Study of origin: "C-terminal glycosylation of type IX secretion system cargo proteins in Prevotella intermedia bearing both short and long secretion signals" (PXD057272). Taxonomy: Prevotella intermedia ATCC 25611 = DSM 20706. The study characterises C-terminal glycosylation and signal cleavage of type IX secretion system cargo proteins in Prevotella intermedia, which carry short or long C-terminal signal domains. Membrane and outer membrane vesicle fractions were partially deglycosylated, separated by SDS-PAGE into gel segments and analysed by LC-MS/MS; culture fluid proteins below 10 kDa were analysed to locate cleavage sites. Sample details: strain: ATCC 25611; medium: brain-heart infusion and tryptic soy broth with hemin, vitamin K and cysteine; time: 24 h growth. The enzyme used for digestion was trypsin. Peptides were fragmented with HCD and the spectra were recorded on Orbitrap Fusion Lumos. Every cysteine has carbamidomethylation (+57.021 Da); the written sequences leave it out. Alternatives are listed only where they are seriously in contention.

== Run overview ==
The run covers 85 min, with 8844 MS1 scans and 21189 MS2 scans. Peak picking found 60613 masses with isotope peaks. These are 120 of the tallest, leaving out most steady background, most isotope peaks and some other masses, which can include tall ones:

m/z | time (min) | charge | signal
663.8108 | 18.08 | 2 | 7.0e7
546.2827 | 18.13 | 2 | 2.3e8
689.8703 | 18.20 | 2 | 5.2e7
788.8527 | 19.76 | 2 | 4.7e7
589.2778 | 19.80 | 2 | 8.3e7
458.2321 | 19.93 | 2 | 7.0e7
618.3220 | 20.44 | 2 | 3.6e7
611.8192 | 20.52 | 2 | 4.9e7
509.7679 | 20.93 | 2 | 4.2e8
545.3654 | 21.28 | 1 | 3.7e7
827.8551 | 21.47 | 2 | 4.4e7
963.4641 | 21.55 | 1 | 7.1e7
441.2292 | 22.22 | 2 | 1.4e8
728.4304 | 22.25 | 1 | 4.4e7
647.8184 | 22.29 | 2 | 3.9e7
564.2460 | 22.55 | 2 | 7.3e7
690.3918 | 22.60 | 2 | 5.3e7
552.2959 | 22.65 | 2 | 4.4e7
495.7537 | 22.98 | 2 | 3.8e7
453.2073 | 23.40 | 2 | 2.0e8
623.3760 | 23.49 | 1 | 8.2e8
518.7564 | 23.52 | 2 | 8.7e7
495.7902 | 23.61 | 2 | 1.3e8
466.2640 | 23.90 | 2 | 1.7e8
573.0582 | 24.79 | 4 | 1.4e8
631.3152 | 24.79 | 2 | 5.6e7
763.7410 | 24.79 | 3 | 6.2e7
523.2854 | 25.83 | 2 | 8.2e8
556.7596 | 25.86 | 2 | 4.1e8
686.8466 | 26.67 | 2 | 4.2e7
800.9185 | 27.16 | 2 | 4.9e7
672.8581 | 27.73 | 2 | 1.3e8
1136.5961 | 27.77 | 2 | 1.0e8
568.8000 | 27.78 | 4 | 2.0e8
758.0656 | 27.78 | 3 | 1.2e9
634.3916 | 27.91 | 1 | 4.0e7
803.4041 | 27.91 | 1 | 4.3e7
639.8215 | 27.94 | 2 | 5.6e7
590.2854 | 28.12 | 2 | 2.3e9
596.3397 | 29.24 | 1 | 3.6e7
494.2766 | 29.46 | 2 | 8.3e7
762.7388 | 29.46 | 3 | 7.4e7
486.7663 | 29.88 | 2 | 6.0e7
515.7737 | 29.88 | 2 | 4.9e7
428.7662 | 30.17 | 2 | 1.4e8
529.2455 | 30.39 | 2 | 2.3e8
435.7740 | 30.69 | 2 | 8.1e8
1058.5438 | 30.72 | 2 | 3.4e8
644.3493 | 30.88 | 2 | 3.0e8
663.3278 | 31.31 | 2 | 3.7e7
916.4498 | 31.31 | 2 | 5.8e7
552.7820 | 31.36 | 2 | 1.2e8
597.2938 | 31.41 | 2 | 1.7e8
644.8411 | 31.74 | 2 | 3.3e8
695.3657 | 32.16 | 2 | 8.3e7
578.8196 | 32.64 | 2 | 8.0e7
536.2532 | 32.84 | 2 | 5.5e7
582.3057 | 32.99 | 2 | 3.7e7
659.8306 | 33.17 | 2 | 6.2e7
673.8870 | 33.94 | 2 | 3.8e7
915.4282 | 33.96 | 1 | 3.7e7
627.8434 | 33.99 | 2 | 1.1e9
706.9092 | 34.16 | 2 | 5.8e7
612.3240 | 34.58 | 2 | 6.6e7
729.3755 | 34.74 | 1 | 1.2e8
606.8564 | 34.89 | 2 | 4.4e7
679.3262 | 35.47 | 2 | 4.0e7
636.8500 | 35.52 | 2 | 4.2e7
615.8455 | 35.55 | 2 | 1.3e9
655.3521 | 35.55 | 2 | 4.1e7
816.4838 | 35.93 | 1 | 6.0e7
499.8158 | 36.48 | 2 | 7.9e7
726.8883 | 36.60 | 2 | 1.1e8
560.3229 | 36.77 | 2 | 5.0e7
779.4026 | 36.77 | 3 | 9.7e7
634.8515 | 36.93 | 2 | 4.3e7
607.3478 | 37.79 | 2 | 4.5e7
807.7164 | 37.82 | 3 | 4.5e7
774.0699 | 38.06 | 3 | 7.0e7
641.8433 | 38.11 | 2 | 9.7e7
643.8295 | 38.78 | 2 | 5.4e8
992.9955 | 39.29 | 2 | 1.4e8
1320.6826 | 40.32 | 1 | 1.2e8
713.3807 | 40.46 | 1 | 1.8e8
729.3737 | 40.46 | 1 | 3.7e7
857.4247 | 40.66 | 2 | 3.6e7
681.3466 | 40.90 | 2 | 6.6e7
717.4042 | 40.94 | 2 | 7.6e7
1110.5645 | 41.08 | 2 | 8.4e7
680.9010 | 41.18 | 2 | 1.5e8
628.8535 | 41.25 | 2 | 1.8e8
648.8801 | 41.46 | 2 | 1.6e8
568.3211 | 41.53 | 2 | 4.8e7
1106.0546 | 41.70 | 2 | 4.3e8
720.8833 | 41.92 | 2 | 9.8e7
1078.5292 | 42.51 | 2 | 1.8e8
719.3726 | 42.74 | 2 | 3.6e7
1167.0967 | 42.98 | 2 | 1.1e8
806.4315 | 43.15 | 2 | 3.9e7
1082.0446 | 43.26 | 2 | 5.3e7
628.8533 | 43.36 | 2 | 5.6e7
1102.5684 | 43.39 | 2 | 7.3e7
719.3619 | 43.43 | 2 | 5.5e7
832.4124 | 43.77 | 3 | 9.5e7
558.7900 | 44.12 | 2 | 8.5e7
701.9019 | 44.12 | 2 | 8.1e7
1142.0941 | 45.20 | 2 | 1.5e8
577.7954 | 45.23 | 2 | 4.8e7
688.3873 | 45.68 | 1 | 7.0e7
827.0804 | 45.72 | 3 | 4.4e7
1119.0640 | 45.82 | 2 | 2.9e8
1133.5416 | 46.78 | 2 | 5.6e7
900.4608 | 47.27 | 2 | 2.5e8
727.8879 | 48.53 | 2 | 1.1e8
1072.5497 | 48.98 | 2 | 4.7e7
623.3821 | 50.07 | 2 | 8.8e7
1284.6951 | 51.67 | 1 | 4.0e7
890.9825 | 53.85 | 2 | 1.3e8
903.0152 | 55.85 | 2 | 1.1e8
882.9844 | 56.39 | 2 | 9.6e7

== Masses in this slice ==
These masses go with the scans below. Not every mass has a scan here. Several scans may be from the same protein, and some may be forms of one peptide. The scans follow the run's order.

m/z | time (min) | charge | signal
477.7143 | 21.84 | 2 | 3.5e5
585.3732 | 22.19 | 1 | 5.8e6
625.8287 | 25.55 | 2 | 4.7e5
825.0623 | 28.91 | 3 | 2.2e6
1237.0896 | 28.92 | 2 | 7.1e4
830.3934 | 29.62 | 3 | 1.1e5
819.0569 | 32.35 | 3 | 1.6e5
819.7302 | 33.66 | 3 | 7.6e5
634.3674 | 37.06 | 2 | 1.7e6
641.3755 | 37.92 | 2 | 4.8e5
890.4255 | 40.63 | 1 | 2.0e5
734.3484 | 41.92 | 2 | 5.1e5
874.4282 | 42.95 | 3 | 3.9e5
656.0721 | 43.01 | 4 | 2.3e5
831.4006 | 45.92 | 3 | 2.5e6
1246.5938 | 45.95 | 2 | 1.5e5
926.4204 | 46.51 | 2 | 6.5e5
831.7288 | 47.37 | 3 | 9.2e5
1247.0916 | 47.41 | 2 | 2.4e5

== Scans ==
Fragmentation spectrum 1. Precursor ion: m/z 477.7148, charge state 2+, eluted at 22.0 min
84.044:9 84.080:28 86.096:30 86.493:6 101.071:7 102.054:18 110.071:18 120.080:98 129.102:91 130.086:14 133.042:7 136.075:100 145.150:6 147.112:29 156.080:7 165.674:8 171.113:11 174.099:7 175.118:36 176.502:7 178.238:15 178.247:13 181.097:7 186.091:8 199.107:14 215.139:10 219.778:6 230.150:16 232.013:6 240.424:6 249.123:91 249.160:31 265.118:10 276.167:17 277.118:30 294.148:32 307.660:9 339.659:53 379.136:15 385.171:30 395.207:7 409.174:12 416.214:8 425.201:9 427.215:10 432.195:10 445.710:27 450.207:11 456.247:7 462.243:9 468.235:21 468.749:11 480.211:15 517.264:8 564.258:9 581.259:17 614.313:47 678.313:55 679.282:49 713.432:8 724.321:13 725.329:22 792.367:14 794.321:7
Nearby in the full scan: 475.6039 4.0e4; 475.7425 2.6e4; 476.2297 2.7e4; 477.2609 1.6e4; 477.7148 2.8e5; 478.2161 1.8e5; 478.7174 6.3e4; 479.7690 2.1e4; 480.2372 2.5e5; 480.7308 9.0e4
Proposed sequence: FEPTADM(ox)K, probability 0.99
Interpreted peaks: immonium F = 120.080, a2 = 249.123, y1-H2O = 129.102, y6 = 678.313, y6++ = 339.659, y6-CH4SO = 614.313, y2 = 294.148, b2 = 277.118, int PTAD = 385.171, y1 = 147.112, immonium K-NH3 = 84.080, immonium E = 102.054, y5 = 581.259, y2-CH4SO = 230.150, y4 = 480.211, y1-NH3 = 130.086, y3 = 409.174, immonium E-H2O = 84.044, y6-CH4SO++ = 307.660, y5-CH4SO = 517.264, y4-CH4SO = 416.214

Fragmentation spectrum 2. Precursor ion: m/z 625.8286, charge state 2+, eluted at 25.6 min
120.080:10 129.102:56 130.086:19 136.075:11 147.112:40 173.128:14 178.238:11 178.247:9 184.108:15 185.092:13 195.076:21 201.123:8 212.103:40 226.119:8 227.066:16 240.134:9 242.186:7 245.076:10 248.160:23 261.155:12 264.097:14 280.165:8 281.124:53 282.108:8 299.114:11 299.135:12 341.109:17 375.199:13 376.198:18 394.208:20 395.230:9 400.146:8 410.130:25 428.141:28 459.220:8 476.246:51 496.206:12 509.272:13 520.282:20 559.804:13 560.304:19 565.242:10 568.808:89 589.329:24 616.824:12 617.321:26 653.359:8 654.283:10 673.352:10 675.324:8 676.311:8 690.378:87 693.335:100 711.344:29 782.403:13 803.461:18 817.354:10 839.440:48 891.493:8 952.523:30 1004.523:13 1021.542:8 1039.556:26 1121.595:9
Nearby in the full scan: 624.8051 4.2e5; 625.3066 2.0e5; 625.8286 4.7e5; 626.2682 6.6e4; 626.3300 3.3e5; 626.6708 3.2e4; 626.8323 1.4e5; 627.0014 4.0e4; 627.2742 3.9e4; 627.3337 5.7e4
Proposed sequence: NPSIKW(ox)NFTK, probability 0.90
Interpreted peaks: y5-H2O = 693.335, y9++ = 568.808, y1-H2O = 129.102, b3-H2O = 281.124, y6 = 839.440, y1 = 147.112, b2 = 212.103, y7 = 952.523, y5 = 711.344, y8 = 1039.556, parent-NH3++ = 617.321, y2 = 248.160, b2-NH3 = 195.076, y8++ = 520.282, b4-H2O = 394.208, y1-NH3 = 130.086, a2 = 184.108, int SI-CO = 173.128, int PS = 185.092, y9-H2O++ = 559.804, y4 = 509.272, b3 = 299.135, parent-H2O++ = 616.824, int W(ox)NFT = 565.242, immonium F = 120.080, y3 = 395.230, y8-H2O = 1021.542, b3-NH3 = 282.108, int SI = 201.123, int IK = 242.186

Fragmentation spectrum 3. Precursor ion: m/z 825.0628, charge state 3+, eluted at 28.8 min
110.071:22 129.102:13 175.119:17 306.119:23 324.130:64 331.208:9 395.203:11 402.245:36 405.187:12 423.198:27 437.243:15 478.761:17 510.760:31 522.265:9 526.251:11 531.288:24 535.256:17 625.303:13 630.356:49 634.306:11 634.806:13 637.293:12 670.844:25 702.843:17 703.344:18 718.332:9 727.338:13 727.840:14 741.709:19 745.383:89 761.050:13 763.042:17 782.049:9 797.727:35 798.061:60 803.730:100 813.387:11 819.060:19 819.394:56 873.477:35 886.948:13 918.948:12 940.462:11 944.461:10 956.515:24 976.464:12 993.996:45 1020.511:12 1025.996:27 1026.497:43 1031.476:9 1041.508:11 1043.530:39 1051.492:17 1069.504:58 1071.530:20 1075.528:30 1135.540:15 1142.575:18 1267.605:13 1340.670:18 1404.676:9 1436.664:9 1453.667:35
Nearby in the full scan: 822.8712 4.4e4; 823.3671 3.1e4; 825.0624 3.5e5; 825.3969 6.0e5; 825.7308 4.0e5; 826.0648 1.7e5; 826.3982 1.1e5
Proposed sequence: EGHVVDRFEPTADM(ox)KDVEAGVR, probability 0.99
Interpreted peaks: parent-CH4SO+++ = 803.730, y7 = 745.383, b3 = 324.130, b9 = 1069.504, parent-NH3+++ = 819.394, y6 = 630.356, y18-CH4SO++ = 993.996, y18++ 13C = 1026.497, y19-CH4SO++ = 1043.530, y4 = 402.245, y8 = 873.477, b13 = 1453.667, y9++ = 510.760, y19++ = 1075.528, y18++ = 1025.996, b4 = 423.198, y13-CH4SO++ = 670.844, y9-CH4SO = 956.515, y5 = 531.288, b3-H2O = 306.119, immonium H = 110.071, parent-H2O+++ = 819.060, y13++ 13C = 703.344, y11-CH4SO = 1142.575, y9-CH4SO++ = 478.761, y20+++ = 763.042, y1 = 175.119, y13++ = 702.843, b9++ = 535.256, b9-H2O = 1051.492, y8++ = 437.243, y10 = 1135.540, b13++ 13C = 727.840, b11 = 1267.605, b13++ = 727.338, y16-CH4SO++ = 886.948, b11-H2O++ = 625.303, b11++ 13C = 634.806, b4-H2O = 405.187, b6 = 637.293, y16++ = 918.948, y9 = 1020.511, y17++ = 976.464, a4 = 395.203, b8 = 940.462, a9 = 1041.508, b9-H2O++ = 526.251, b11++ = 634.306, y17-CH4SO++ = 944.461, y13 = 1404.676, y3 = 331.208, b5 = 522.265, y21+++ = 782.049, b13-H2O++ = 718.332

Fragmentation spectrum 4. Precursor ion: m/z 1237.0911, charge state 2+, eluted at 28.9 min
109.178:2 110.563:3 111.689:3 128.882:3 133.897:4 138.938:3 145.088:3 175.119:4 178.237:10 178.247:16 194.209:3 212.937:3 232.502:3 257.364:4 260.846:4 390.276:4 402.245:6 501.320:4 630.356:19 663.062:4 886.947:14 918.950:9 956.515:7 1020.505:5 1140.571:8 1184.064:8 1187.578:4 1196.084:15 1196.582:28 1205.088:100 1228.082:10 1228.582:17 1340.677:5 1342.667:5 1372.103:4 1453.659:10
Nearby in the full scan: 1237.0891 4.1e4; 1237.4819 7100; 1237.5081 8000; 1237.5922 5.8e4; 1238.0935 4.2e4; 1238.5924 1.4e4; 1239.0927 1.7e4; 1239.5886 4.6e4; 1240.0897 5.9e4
The same neutral mass as scan 3, in a different charge state and at about the same time. The peaks in common include scan 3's b13, y1, y4, y6, y9 and y16++.
Proposed sequence: EGHVVDRFEPTADM(ox)KDVEAGVR, probability 0.60 / another sequence or form, probability 0.40
Interpreted peaks: parent-CH4SO++ = 1205.088, y6 = 630.356, parent-NH3++ = 1228.582, y16-CH4SO++ = 886.947, parent-H2O++ = 1228.082, b13 = 1453.659, y16++ = 918.950, y9-CH4SO = 956.515, y4 = 402.245, y13-CH4SO = 1340.677, y9 = 1020.505, y1 = 175.119

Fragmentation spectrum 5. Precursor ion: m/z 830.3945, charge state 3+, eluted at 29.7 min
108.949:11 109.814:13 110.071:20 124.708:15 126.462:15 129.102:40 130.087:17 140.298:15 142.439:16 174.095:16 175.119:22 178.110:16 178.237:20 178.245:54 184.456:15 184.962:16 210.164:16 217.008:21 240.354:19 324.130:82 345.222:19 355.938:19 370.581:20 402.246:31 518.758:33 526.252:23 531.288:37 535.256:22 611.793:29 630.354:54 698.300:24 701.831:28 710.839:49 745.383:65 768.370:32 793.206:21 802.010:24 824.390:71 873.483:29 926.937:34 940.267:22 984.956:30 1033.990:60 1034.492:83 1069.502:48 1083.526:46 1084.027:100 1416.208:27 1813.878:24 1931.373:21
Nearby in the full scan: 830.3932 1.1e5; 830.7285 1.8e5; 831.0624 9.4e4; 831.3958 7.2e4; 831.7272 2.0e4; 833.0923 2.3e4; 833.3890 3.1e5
Compared with scan 3, this peptide measures about 16.00 Da heavier. Shared peaks include that scan's b9, b9++, y1, y4, y5, y6, y7 and y8. Moved by the same mass, divided by the ion's charge: scan 3's y9++ to 518.758, y13++ to 710.839, y16++ to 926.937, y18++ to 1033.990, y19++ to 1083.526.
Proposed sequence: EGHVVDRFEPTADM(diox)KDVEAGVR, probability 0.90
Interpreted peaks: y19++ 13C = 1084.027, y18++ 13C = 1034.492, b3 = 324.130, parent-H2O+++ = 824.390, y7 = 745.383, y18++ = 1033.990, y6 = 630.354, y13++ = 710.839, b9 = 1069.502, y19++ = 1083.526, y5 = 531.288, y16++ = 926.937, y9++ = 518.758, y20+++ = 768.370, y4 = 402.246, y11++ = 611.793, y8 = 873.483, y13-H2O++ = 701.831, b9-H2O++ = 526.252, y1 = 175.119, b9++ = 535.256, immonium H = 110.071

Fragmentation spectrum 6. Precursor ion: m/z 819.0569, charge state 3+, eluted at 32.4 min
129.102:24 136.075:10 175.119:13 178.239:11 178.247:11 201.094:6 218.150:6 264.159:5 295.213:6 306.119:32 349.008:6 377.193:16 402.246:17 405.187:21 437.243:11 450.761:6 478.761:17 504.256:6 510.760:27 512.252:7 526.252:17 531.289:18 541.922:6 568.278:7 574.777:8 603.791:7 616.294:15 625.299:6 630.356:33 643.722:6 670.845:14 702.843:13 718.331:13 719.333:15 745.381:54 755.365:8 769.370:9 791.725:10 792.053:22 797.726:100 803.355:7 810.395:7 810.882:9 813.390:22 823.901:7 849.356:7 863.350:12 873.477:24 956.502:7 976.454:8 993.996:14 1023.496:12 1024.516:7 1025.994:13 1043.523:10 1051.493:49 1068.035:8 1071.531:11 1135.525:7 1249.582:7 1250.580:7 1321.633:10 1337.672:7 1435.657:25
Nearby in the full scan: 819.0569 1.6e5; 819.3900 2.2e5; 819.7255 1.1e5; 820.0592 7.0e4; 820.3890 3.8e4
Compared with scan 3, this peptide measures about 18.02 Da lighter. Recurring here: scan 3's y6, y7, y8, y8++, y9++, y13++, y17++ and y18++. Shifted by that mass, divided by the ion's charge: scan 3's b3 to 306.119, b4 to 405.187, b5 to 504.256, b9 to 1051.493, b9++ to 526.252.
Proposed sequence: (pyro)-EGHVVDRFEPTADM(ox)KDVEAGVR, probability 0.75 / another sequence or form, probability 0.25
Interpreted peaks: parent-CH4SO+++ = 797.726, y7 = 745.381, b9 = 1051.493, y6 = 630.356, b3 = 306.119, y9++ = 510.760, b13 = 1435.657, y8 = 873.477, parent-NH3+++ = 813.390, b4 = 405.187, y5 = 531.289, b9++ = 526.252, y9-CH4SO++ = 478.761, y4 = 402.246, a4 = 377.193, b11-H2O++ = 616.294, y13-CH4SO++ = 670.845, y18-CH4SO++ = 993.996, y1 = 175.119, y13++ = 702.843, b13++ = 718.331, y18++ = 1025.994, a9 = 1023.496, y8++ = 437.243, b10++ = 574.777, y17++ = 976.454, y10++ = 568.278, b11 13C = 1250.580, y11++ = 603.791, b11 = 1249.582, b5 = 504.256, b11++ = 625.299

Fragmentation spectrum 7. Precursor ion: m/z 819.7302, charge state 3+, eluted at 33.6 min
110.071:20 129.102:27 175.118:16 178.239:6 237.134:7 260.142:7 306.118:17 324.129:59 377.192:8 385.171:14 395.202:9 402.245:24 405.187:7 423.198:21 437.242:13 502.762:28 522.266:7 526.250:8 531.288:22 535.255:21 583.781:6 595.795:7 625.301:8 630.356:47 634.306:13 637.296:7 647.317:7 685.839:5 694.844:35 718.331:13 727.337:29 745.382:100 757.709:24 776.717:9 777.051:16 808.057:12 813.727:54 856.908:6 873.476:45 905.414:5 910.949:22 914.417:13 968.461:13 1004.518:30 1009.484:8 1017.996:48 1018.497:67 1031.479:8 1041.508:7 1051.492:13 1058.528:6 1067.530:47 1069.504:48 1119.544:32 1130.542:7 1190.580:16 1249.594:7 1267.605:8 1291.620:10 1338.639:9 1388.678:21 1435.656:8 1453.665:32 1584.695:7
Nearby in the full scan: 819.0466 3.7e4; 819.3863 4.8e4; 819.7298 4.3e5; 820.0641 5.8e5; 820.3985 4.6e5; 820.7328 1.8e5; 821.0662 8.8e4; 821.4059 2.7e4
Compared with scan 3, the neutral mass is about 16.00 Da lighter. The peaks in common include scan 3's b13++, y1, y4, y5, y6, y7, y8 and y8++. Shifted by that mass, divided by the ion's charge: that scan's y9 to 1004.518, y9++ to 502.762, y10 to 1119.544, y13 to 1388.678, y13++ to 694.844.
Proposed sequence: EGHVVDRFEPTADMKDVEAGVR, probability 0.99
Interpreted peaks: y7 = 745.382, y18++ 13C = 1018.497, b3 = 324.129, parent-H2O+++ = 813.727, b9 = 1069.504, y18++ = 1017.996, y19++ = 1067.530, y6 = 630.356, y8 = 873.476, y13++ = 694.844, y10 = 1119.544, b13 = 1453.665, y9 = 1004.518, b13++ = 727.337, y9++ = 502.762, y20+++ = 757.709, y4 = 402.245, y16++ = 910.949, y5 = 531.288, y13 = 1388.678, b9++ = 535.255, b4 = 423.198, immonium H = 110.071, b3-H2O = 306.118, y21+++ 13C = 777.051, y11 = 1190.580, y1 = 175.118, int PTAD = 385.171, b16++ = 914.417, y8++ = 437.242, b11++ = 634.306, b13-H2O++ = 718.331, b9-H2O = 1051.492, y17++ = 968.461, y12 = 1291.620, a4 = 395.202, y21+++ = 776.717, b12 = 1338.639, y18-NH3++ = 1009.484, b13-H2O = 1435.656, b11-H2O++ = 625.301, b11 = 1267.605, b9-H2O++ = 526.250, b14 = 1584.695, y11++ = 595.795, a9 = 1041.508, int HV = 237.134, int MK = 260.142, b11-H2O = 1249.594, b5 = 522.266, b6 = 637.296, b4-H2O = 405.187, b10++ = 583.781, y19-H2O++ = 1058.528, b15++ = 856.908, b16-H2O++ = 905.414, y13-H2O++ = 685.839

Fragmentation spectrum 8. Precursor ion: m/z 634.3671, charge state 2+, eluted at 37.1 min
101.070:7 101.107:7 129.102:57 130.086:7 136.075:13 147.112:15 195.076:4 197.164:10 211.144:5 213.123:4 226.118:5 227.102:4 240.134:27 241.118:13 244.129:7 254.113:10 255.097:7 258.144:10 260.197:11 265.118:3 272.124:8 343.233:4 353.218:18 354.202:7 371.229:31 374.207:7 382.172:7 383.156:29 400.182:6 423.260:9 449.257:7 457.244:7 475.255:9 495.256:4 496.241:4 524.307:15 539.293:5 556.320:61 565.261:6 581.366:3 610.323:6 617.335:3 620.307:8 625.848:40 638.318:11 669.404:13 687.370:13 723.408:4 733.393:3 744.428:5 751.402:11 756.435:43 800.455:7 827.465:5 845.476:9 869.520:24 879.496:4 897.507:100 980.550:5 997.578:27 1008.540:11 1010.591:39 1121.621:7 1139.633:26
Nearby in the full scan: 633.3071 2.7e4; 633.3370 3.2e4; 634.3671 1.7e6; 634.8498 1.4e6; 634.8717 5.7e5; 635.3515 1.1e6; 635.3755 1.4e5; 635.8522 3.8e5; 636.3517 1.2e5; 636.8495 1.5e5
Proposed sequence: KELPLYTYLK, probability 0.99
Interpreted peaks: y7 = 897.507, y1-H2O = 129.102, y8 = 1010.591, b3 = 371.229, b2-H2O = 240.134, y9 = 1139.633, b3-H2O = 353.218, y1 = 147.112, y4 = 524.307, immonium Y = 136.075, b2-NH3 = 241.118, y5 = 687.370, y2 = 260.197, int PLYTY = 638.318, int PLYTYL = 751.402, b8 = 1008.540, b2 = 258.144, y3 = 423.260, int PLYT = 475.255, b7 = 845.476, b9 = 1121.621, y7++ = 449.257, int PLY = 374.207, b3-NH3 = 354.202, y6 = 800.455, a1 = 101.107, y1-NH3 = 130.086, a8 = 980.550, int LP = 211.144, b6 = 744.428, b7-H2O = 827.465, a3 = 343.233, y7-H2O = 879.496, b5 = 581.366, int YT = 265.118

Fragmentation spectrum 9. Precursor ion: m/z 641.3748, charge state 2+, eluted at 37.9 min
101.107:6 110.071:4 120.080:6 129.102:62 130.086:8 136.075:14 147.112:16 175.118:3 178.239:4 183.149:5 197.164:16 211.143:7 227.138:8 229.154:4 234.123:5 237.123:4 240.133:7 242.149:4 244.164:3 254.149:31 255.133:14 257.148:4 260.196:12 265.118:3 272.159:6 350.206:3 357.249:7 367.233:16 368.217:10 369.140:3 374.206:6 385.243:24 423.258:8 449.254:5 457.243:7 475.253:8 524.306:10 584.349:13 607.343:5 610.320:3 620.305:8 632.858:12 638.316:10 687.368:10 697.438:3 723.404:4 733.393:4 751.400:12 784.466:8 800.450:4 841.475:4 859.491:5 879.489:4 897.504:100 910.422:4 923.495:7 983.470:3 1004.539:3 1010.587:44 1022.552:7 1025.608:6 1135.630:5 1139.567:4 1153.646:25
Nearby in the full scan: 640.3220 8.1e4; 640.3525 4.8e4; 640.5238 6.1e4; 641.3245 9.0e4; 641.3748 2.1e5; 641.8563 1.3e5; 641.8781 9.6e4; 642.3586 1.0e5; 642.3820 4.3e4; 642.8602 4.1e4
Relative to scan 8, this peptide measures about 14.02 Da heavier. Shared peaks include scan 8's y2, y3, y4, y5, y6, y7, y7++ and y8. Shifted by that mass: that scan's b2 to 272.159, b3 to 385.243, b7 to 859.491, b8 to 1022.552, b9 to 1135.630.
Proposed sequence: KE(me)LPLYTYLK, probability 0.90
Interpreted peaks: y7 = 897.504, y1-H2O = 129.102, y8 = 1010.587, b2-H2O = 254.149, y9 = 1153.646, b3 = 385.243, y1 = 147.112, b3-H2O = 367.233, immonium Y = 136.075, b2-NH3 = 255.133, int PLYTYL = 751.400, parent-NH3++ = 632.858, y2 = 260.196, int PLYTY = 638.316, y5 = 687.368, b3-NH3 = 368.217, y4 = 524.306, y1-NH3 = 130.086, int PLYT = 475.253, y3 = 423.258, b8 = 1022.552, int LP = 211.143, a3 = 357.249, b2 = 272.159, a1 = 101.107, int PLY = 374.206, b7 = 859.491, b9 = 1135.630, y7++ = 449.254, int LP-CO = 183.149, y6 = 800.450, int E(me)L-CO = 229.154, int E(me)L = 257.148, int YT-CO = 237.123, b7-H2O = 841.475, y7-H2O = 879.489, b8-H2O = 1004.539, a2 = 244.164, int YT = 265.118

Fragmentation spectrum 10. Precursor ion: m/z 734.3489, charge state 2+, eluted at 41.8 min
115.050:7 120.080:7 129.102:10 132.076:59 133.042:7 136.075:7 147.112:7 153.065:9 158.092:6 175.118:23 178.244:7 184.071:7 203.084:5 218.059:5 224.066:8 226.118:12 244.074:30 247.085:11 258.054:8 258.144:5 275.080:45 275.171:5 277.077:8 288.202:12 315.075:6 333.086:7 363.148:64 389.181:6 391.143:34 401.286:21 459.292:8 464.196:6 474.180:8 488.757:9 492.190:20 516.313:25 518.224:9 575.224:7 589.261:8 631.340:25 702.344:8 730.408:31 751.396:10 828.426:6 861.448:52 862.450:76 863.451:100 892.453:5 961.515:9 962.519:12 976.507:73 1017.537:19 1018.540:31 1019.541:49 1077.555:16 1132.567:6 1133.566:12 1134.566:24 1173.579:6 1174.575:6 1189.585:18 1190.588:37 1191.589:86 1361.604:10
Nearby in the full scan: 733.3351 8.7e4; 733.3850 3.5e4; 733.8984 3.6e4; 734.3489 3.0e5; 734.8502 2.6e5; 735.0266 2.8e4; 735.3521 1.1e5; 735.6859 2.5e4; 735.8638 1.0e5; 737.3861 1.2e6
Proposed sequence: (+26)-CGFTPQYEALQK, probability 0.75 / another sequence or form, probability 0.25
Interpreted peaks: y8 = 976.507, a3 = 363.148, y7-H2O = 861.448, b3 = 391.143, b2 = 244.074, b4 = 492.190, y9 = 1077.555, y6 = 751.396, y1-H2O = 129.102, int PQYE = 518.224, y8++ = 488.757, int PQYEA = 589.261, b4-H2O = 474.180, y4 = 459.292, int PQYEAL = 702.344, immonium C(cam) = 133.042, y1 = 147.112, immonium F = 120.080, immonium Y = 136.075, a4 = 464.196, int PQY = 389.181, y2-NH3 = 258.144, y2 = 275.171

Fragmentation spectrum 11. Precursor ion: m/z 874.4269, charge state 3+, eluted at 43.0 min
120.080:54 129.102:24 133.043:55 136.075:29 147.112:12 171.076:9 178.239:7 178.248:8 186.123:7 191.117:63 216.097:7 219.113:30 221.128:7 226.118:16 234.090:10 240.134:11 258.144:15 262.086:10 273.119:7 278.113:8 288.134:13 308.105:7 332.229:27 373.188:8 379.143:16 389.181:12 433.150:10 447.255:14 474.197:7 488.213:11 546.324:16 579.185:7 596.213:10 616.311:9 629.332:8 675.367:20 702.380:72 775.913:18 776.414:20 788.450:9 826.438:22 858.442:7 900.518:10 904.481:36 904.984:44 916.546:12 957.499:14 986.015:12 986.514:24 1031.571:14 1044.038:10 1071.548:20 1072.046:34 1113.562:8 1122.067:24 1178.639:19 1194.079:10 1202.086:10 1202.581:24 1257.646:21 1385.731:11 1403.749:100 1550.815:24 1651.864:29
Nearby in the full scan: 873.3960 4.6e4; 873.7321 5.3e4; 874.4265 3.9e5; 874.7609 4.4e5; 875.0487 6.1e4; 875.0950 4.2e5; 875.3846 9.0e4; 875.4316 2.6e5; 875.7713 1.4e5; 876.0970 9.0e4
Proposed sequence: AFCTGNYGVTFPQFDKIEVN(deam)GKK, probability 0.99
Interpreted peaks: y12 = 1403.749, y12++ = 702.380, a2 = 191.117, immonium C(cam) = 133.043, immonium F = 120.080, y16++ 13C = 904.984, y16++ = 904.481, y19++ 13C = 1072.046, b2 = 219.113, y14 = 1651.864, immonium Y = 136.075, y3 = 332.229, y1-H2O = 129.102, y13 = 1550.815, y20++ = 1122.067, y21++ 13C = 1202.581, y17++ 13C = 986.514, y14++ = 826.438, y6 = 675.367, y13++ 13C = 776.414, y19++ = 1071.548, y10 = 1178.639, y13++ = 775.913, int PQ = 226.118, y5 = 546.324, b3 = 379.143, int GVT = 258.144, y9 = 1031.571, y4 = 447.255, y8 = 916.546, y17++ = 986.015, y1 = 147.112, int GVT-H2O = 240.134, int PQFD = 488.213, y12-H2O = 1385.731, int CTGN = 433.150, int CT-CO = 234.090, int CT = 262.086, y21++ = 1202.086, int PQFDK = 616.311, y7 = 788.450, y20-NH3++ = 1113.562, int FPQ = 373.188, int NY = 278.113, int FC = 308.105, int TGN = 273.119, int GK = 186.123

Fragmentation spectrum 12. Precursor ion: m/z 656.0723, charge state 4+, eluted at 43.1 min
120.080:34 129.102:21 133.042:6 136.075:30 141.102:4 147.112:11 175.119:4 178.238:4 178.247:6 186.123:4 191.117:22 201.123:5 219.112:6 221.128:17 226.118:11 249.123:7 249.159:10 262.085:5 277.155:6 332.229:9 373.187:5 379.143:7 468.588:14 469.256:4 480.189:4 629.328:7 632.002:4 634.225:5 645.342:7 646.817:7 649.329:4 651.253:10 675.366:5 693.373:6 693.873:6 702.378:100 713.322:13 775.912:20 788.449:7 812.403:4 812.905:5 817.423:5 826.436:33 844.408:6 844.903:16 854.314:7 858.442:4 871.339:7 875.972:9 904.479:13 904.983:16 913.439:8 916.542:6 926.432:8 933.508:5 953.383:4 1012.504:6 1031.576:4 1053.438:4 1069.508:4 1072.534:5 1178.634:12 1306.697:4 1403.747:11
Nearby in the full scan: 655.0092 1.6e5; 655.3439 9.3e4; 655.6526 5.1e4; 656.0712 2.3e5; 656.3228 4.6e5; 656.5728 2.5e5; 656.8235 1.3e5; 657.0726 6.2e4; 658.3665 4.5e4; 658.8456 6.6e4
Same neutral mass as scan 11, at another charge and at about the same time. Shared peaks include that scan's y8, y9, y10, y12, y12++, y13++, y14++ and y16++.
Proposed sequence: AFCTGNYGVTFPQFDKIEVN(deam)GKK, probability 0.95
Interpreted peaks: y12++ = 702.378, immonium F = 120.080, y14++ = 826.436, immonium Y = 136.075, a2 = 191.117, y1-H2O = 129.102, y13++ = 775.912, int TF-CO = 221.128, y16++ 13C = 904.983, y12+++ = 468.588, y16++ = 904.479, y10 = 1178.634, int PQ = 226.118, y12 = 1403.747, y1 = 147.112, b6 = 651.253, y3 = 332.229, y15++ = 875.972, b8-NH3 = 854.314, int TF = 249.123, y11-NH3++ = 645.342, b8 = 871.339, y7 = 788.449, b3 = 379.143, immonium C(cam) = 133.042, y12-H2O++ 13C = 693.873, y8 = 916.542, b2 = 219.112, y12-H2O++ = 693.373, int FPQ = 373.187, int CT = 262.085, y6 = 675.366, b6-NH3 = 634.225, int VT = 201.123, b10-H2O = 1053.438, b4 = 480.189, y11 = 1306.697, b9-NH3 = 953.383, int GK = 186.123, y9 = 1031.576

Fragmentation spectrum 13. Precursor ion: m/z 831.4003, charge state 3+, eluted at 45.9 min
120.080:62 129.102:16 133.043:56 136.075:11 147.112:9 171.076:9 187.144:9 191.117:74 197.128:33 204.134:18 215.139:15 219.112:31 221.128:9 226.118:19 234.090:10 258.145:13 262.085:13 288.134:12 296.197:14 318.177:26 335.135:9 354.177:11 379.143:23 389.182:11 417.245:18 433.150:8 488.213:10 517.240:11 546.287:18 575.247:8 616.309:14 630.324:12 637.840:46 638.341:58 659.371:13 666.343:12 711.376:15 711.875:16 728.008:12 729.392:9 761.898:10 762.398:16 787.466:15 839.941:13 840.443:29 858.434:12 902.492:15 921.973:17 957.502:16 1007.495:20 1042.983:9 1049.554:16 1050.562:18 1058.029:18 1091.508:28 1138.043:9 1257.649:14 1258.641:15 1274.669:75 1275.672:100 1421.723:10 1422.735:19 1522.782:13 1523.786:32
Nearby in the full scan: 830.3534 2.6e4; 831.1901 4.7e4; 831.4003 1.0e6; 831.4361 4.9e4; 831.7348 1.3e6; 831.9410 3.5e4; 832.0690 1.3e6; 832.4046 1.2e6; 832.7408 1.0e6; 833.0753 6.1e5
Against scan 11, the neutral mass is about 129.08 Da lighter. Recurring here: that scan's b2, b3 and y1. Moved by the same mass: that scan's y4 to 318.177 (y3 here), y5 to 417.245 (y4 here), y6 to 546.287 (y5 here), y7 to 659.371 (y6 here), y8 to 787.466 (y7 here).
Proposed sequence: AFCTGNYGVTFPQFDKIEVNGK, probability 0.99
Interpreted peaks: y11 13C = 1275.672, y11 = 1274.669, a2 = 191.117, immonium F = 120.080, y11++ 13C = 638.341, immonium C(cam) = 133.043, y11++ = 637.840, b2 = 219.112, y3 = 318.177, b3 = 379.143, int PQ = 226.118, y2 = 204.134, y5 = 546.287, y4 = 417.245, y9 13C = 1050.562, y1-H2O = 129.102, y13++ 13C = 762.398, y12++ 13C = 711.875, y9 = 1049.554, y11-NH3 13C = 1258.641, y7 = 787.466, y8 = 902.492, y12++ = 711.376, y11-NH3 = 1257.649, int PQFDK = 616.309, y13 = 1522.782, y6 = 659.371, y15++ = 839.941, int CT = 262.085, int GVT = 258.145, immonium Y = 136.075, int CT-CO = 234.090, y13++ = 761.898, int PQFD = 488.213, int PQFDKI = 729.392, y1 = 147.112, int GNY = 335.135, int CTGN = 433.150

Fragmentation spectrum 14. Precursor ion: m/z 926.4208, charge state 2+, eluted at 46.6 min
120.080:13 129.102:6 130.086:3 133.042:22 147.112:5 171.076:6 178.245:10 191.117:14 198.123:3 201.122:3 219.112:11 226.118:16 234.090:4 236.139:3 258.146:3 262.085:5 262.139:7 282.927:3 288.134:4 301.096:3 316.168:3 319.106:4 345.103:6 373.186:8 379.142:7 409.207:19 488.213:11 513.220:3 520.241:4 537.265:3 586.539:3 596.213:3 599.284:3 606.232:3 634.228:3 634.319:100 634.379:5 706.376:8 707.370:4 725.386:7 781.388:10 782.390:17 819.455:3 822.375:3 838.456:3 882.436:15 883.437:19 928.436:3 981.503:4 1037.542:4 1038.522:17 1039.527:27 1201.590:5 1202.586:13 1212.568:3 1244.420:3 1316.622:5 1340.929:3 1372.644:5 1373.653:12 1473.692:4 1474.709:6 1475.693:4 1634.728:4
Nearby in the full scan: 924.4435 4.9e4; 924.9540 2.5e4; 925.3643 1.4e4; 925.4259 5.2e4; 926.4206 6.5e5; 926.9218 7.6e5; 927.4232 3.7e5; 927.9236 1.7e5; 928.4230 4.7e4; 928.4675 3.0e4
Against scan 13, the neutral mass is about 640.35 Da lighter. Recurring here: that scan's b2, b3 and y1. Moved by the same mass: that scan's y8 to 262.139 (y2 here), y9 to 409.207 (y3 here), y11 to 634.319 (y5 here), y13 to 882.436 (y7 here).
Proposed sequence: AFCTGNYGVTFPQFDK, probability 0.99
Interpreted peaks: y5 = 634.319, immonium C(cam) = 133.042, y3 = 409.207, y9 = 1038.522, int PQ = 226.118, y7 = 882.436, a2 = 191.117, immonium F = 120.080, b2 = 219.112, int PQFD = 488.213, y6 = 781.388, int FPQ = 373.186, y2 = 262.139, b3 = 379.142, y1-H2O = 129.102, y1 = 147.112, int CT = 262.085, y10 = 1201.590, y12 = 1372.644, int CT-CO = 234.090, int CTG = 319.106, y8 = 981.503, y13 = 1473.692, y4-NH3 = 520.241, b6-NH3 = 634.228, int CTG-H2O = 301.096, int GVT = 258.146, y4 = 537.265, int VT = 201.122, int PQ-CO = 198.123, y1-NH3 = 130.086

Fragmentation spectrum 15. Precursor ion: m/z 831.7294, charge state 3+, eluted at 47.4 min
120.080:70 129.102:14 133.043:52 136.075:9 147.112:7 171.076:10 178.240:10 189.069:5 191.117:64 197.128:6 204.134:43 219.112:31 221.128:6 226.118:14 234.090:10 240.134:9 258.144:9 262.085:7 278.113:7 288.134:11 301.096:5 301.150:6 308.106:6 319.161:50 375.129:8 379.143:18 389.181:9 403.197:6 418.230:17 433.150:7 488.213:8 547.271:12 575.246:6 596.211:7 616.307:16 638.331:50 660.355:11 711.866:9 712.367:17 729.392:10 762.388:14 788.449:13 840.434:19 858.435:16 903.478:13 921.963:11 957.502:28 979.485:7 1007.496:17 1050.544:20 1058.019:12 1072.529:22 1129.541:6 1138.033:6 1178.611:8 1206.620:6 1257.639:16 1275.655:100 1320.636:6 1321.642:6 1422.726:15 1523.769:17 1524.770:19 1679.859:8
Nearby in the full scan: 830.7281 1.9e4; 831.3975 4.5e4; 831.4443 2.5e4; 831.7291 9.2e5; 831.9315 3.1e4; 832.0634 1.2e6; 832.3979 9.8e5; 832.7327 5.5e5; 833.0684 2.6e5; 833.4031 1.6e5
Against scan 13, the neutral mass is about 0.99 Da heavier. Recurring here: that scan's b2, b3, y1 and y2. Moved by the same mass: scan 13's y3 to 319.161, y4 to 418.230, y5 to 547.271, y6 to 660.355, y7 to 788.449.
Proposed sequence: AFCTGNYGVTFPQFDKIEVN(deam)GK, probability 0.99
Interpreted peaks: y11 = 1275.655, immonium F = 120.080, a2 = 191.117, immonium C(cam) = 133.043, y3 = 319.161, y11++ = 638.331, y2 = 204.134, b2 = 219.112, y9 = 1050.544, y15++ = 840.434, y13 13C = 1524.770, b3 = 379.143, y13 = 1523.769, y4 = 418.230, y18++ = 1007.496, int PQFDK = 616.307, y11-H2O = 1257.639, y12 = 1422.726, y13++ = 762.388, y1-H2O = 129.102, int PQ = 226.118, y8 = 903.478, y7 = 788.449, y19++ = 1058.019, y5 = 547.271, y16++ = 921.963, y6 = 660.355, int PQFDKI = 729.392, int CT-CO = 234.090, int GVT = 258.144, y12++ = 711.866, int GVT-H2O = 240.134, immonium Y = 136.075, y15 = 1679.859, y10 = 1178.611, int PQFD = 488.213, y1 = 147.112, int CTGN = 433.150, int CT = 262.085, int NY = 278.113, int FC = 308.106, y20++ = 1138.033, y3-H2O = 301.150

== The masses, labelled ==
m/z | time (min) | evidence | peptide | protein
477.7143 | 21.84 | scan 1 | FEPTADM(ox)K | Glutathione peroxidase (A0A2D3LI54)
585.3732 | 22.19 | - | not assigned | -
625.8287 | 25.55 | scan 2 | NPSIKW(ox)NFTK | Glutathione peroxidase (A0A2D3LI54)
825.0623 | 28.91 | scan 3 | EGHVVDRFEPTADM(ox)KDVEAGVR | Glutathione peroxidase (A0A2D3LI54)
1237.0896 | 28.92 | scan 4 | EGHVVDRFEPTADM(ox)KDVEAGVR (uncertain) | Glutathione peroxidase (A0A2D3LI54), if the peptide is right
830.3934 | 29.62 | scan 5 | EGHVVDRFEPTADM(diox)KDVEAGVR | Glutathione peroxidase (A0A2D3LI54)
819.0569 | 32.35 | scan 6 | (pyro)-EGHVVDRFEPTADM(ox)KDVEAGVR (uncertain) | Glutathione peroxidase (A0A2D3LI54), if the peptide is right
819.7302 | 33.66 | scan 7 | EGHVVDRFEPTADMKDVEAGVR | Glutathione peroxidase (A0A2D3LI54)
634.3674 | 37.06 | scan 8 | KELPLYTYLK | Glutathione peroxidase (A0A2D3LI54)
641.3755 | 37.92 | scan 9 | KE(me)LPLYTYLK | Glutathione peroxidase (A0A2D3LI54)
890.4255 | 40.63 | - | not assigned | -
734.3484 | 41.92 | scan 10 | (+26)-CGFTPQYEALQK (uncertain) | Glutathione peroxidase (A0A2D3LI54), if the peptide is right
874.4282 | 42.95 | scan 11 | AFCTGNYGVTFPQFDKIEVN(deam)GKK | Glutathione peroxidase (A0A2D3LI54)
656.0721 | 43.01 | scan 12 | AFCTGNYGVTFPQFDKIEVN(deam)GKK | Glutathione peroxidase (A0A2D3LI54)
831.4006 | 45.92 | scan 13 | AFCTGNYGVTFPQFDKIEVNGK | Glutathione peroxidase (A0A2D3LI54)
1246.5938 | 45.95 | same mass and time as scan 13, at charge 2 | AFCTGNYGVTFPQFDKIEVNGK | Glutathione peroxidase (A0A2D3LI54)
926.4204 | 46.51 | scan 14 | AFCTGNYGVTFPQFDK | Glutathione peroxidase (A0A2D3LI54)
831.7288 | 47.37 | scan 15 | AFCTGNYGVTFPQFDKIEVN(deam)GK | Glutathione peroxidase (A0A2D3LI54)
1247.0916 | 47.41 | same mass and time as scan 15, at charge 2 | AFCTGNYGVTFPQFDKIEVN(deam)GK | Glutathione peroxidase (A0A2D3LI54)

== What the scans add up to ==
- Scans 1, 2, 3, 5, 7, 8, 9, 11, 12, 13, 14 and 15: 7 peptides of Glutathione peroxidase (CTM46_01570, A0A2D3LI54). These scans cover residues 99-130, 162-171 and 177-198 of its 204 residues. Scans 4, 6 and 10 may belong here too.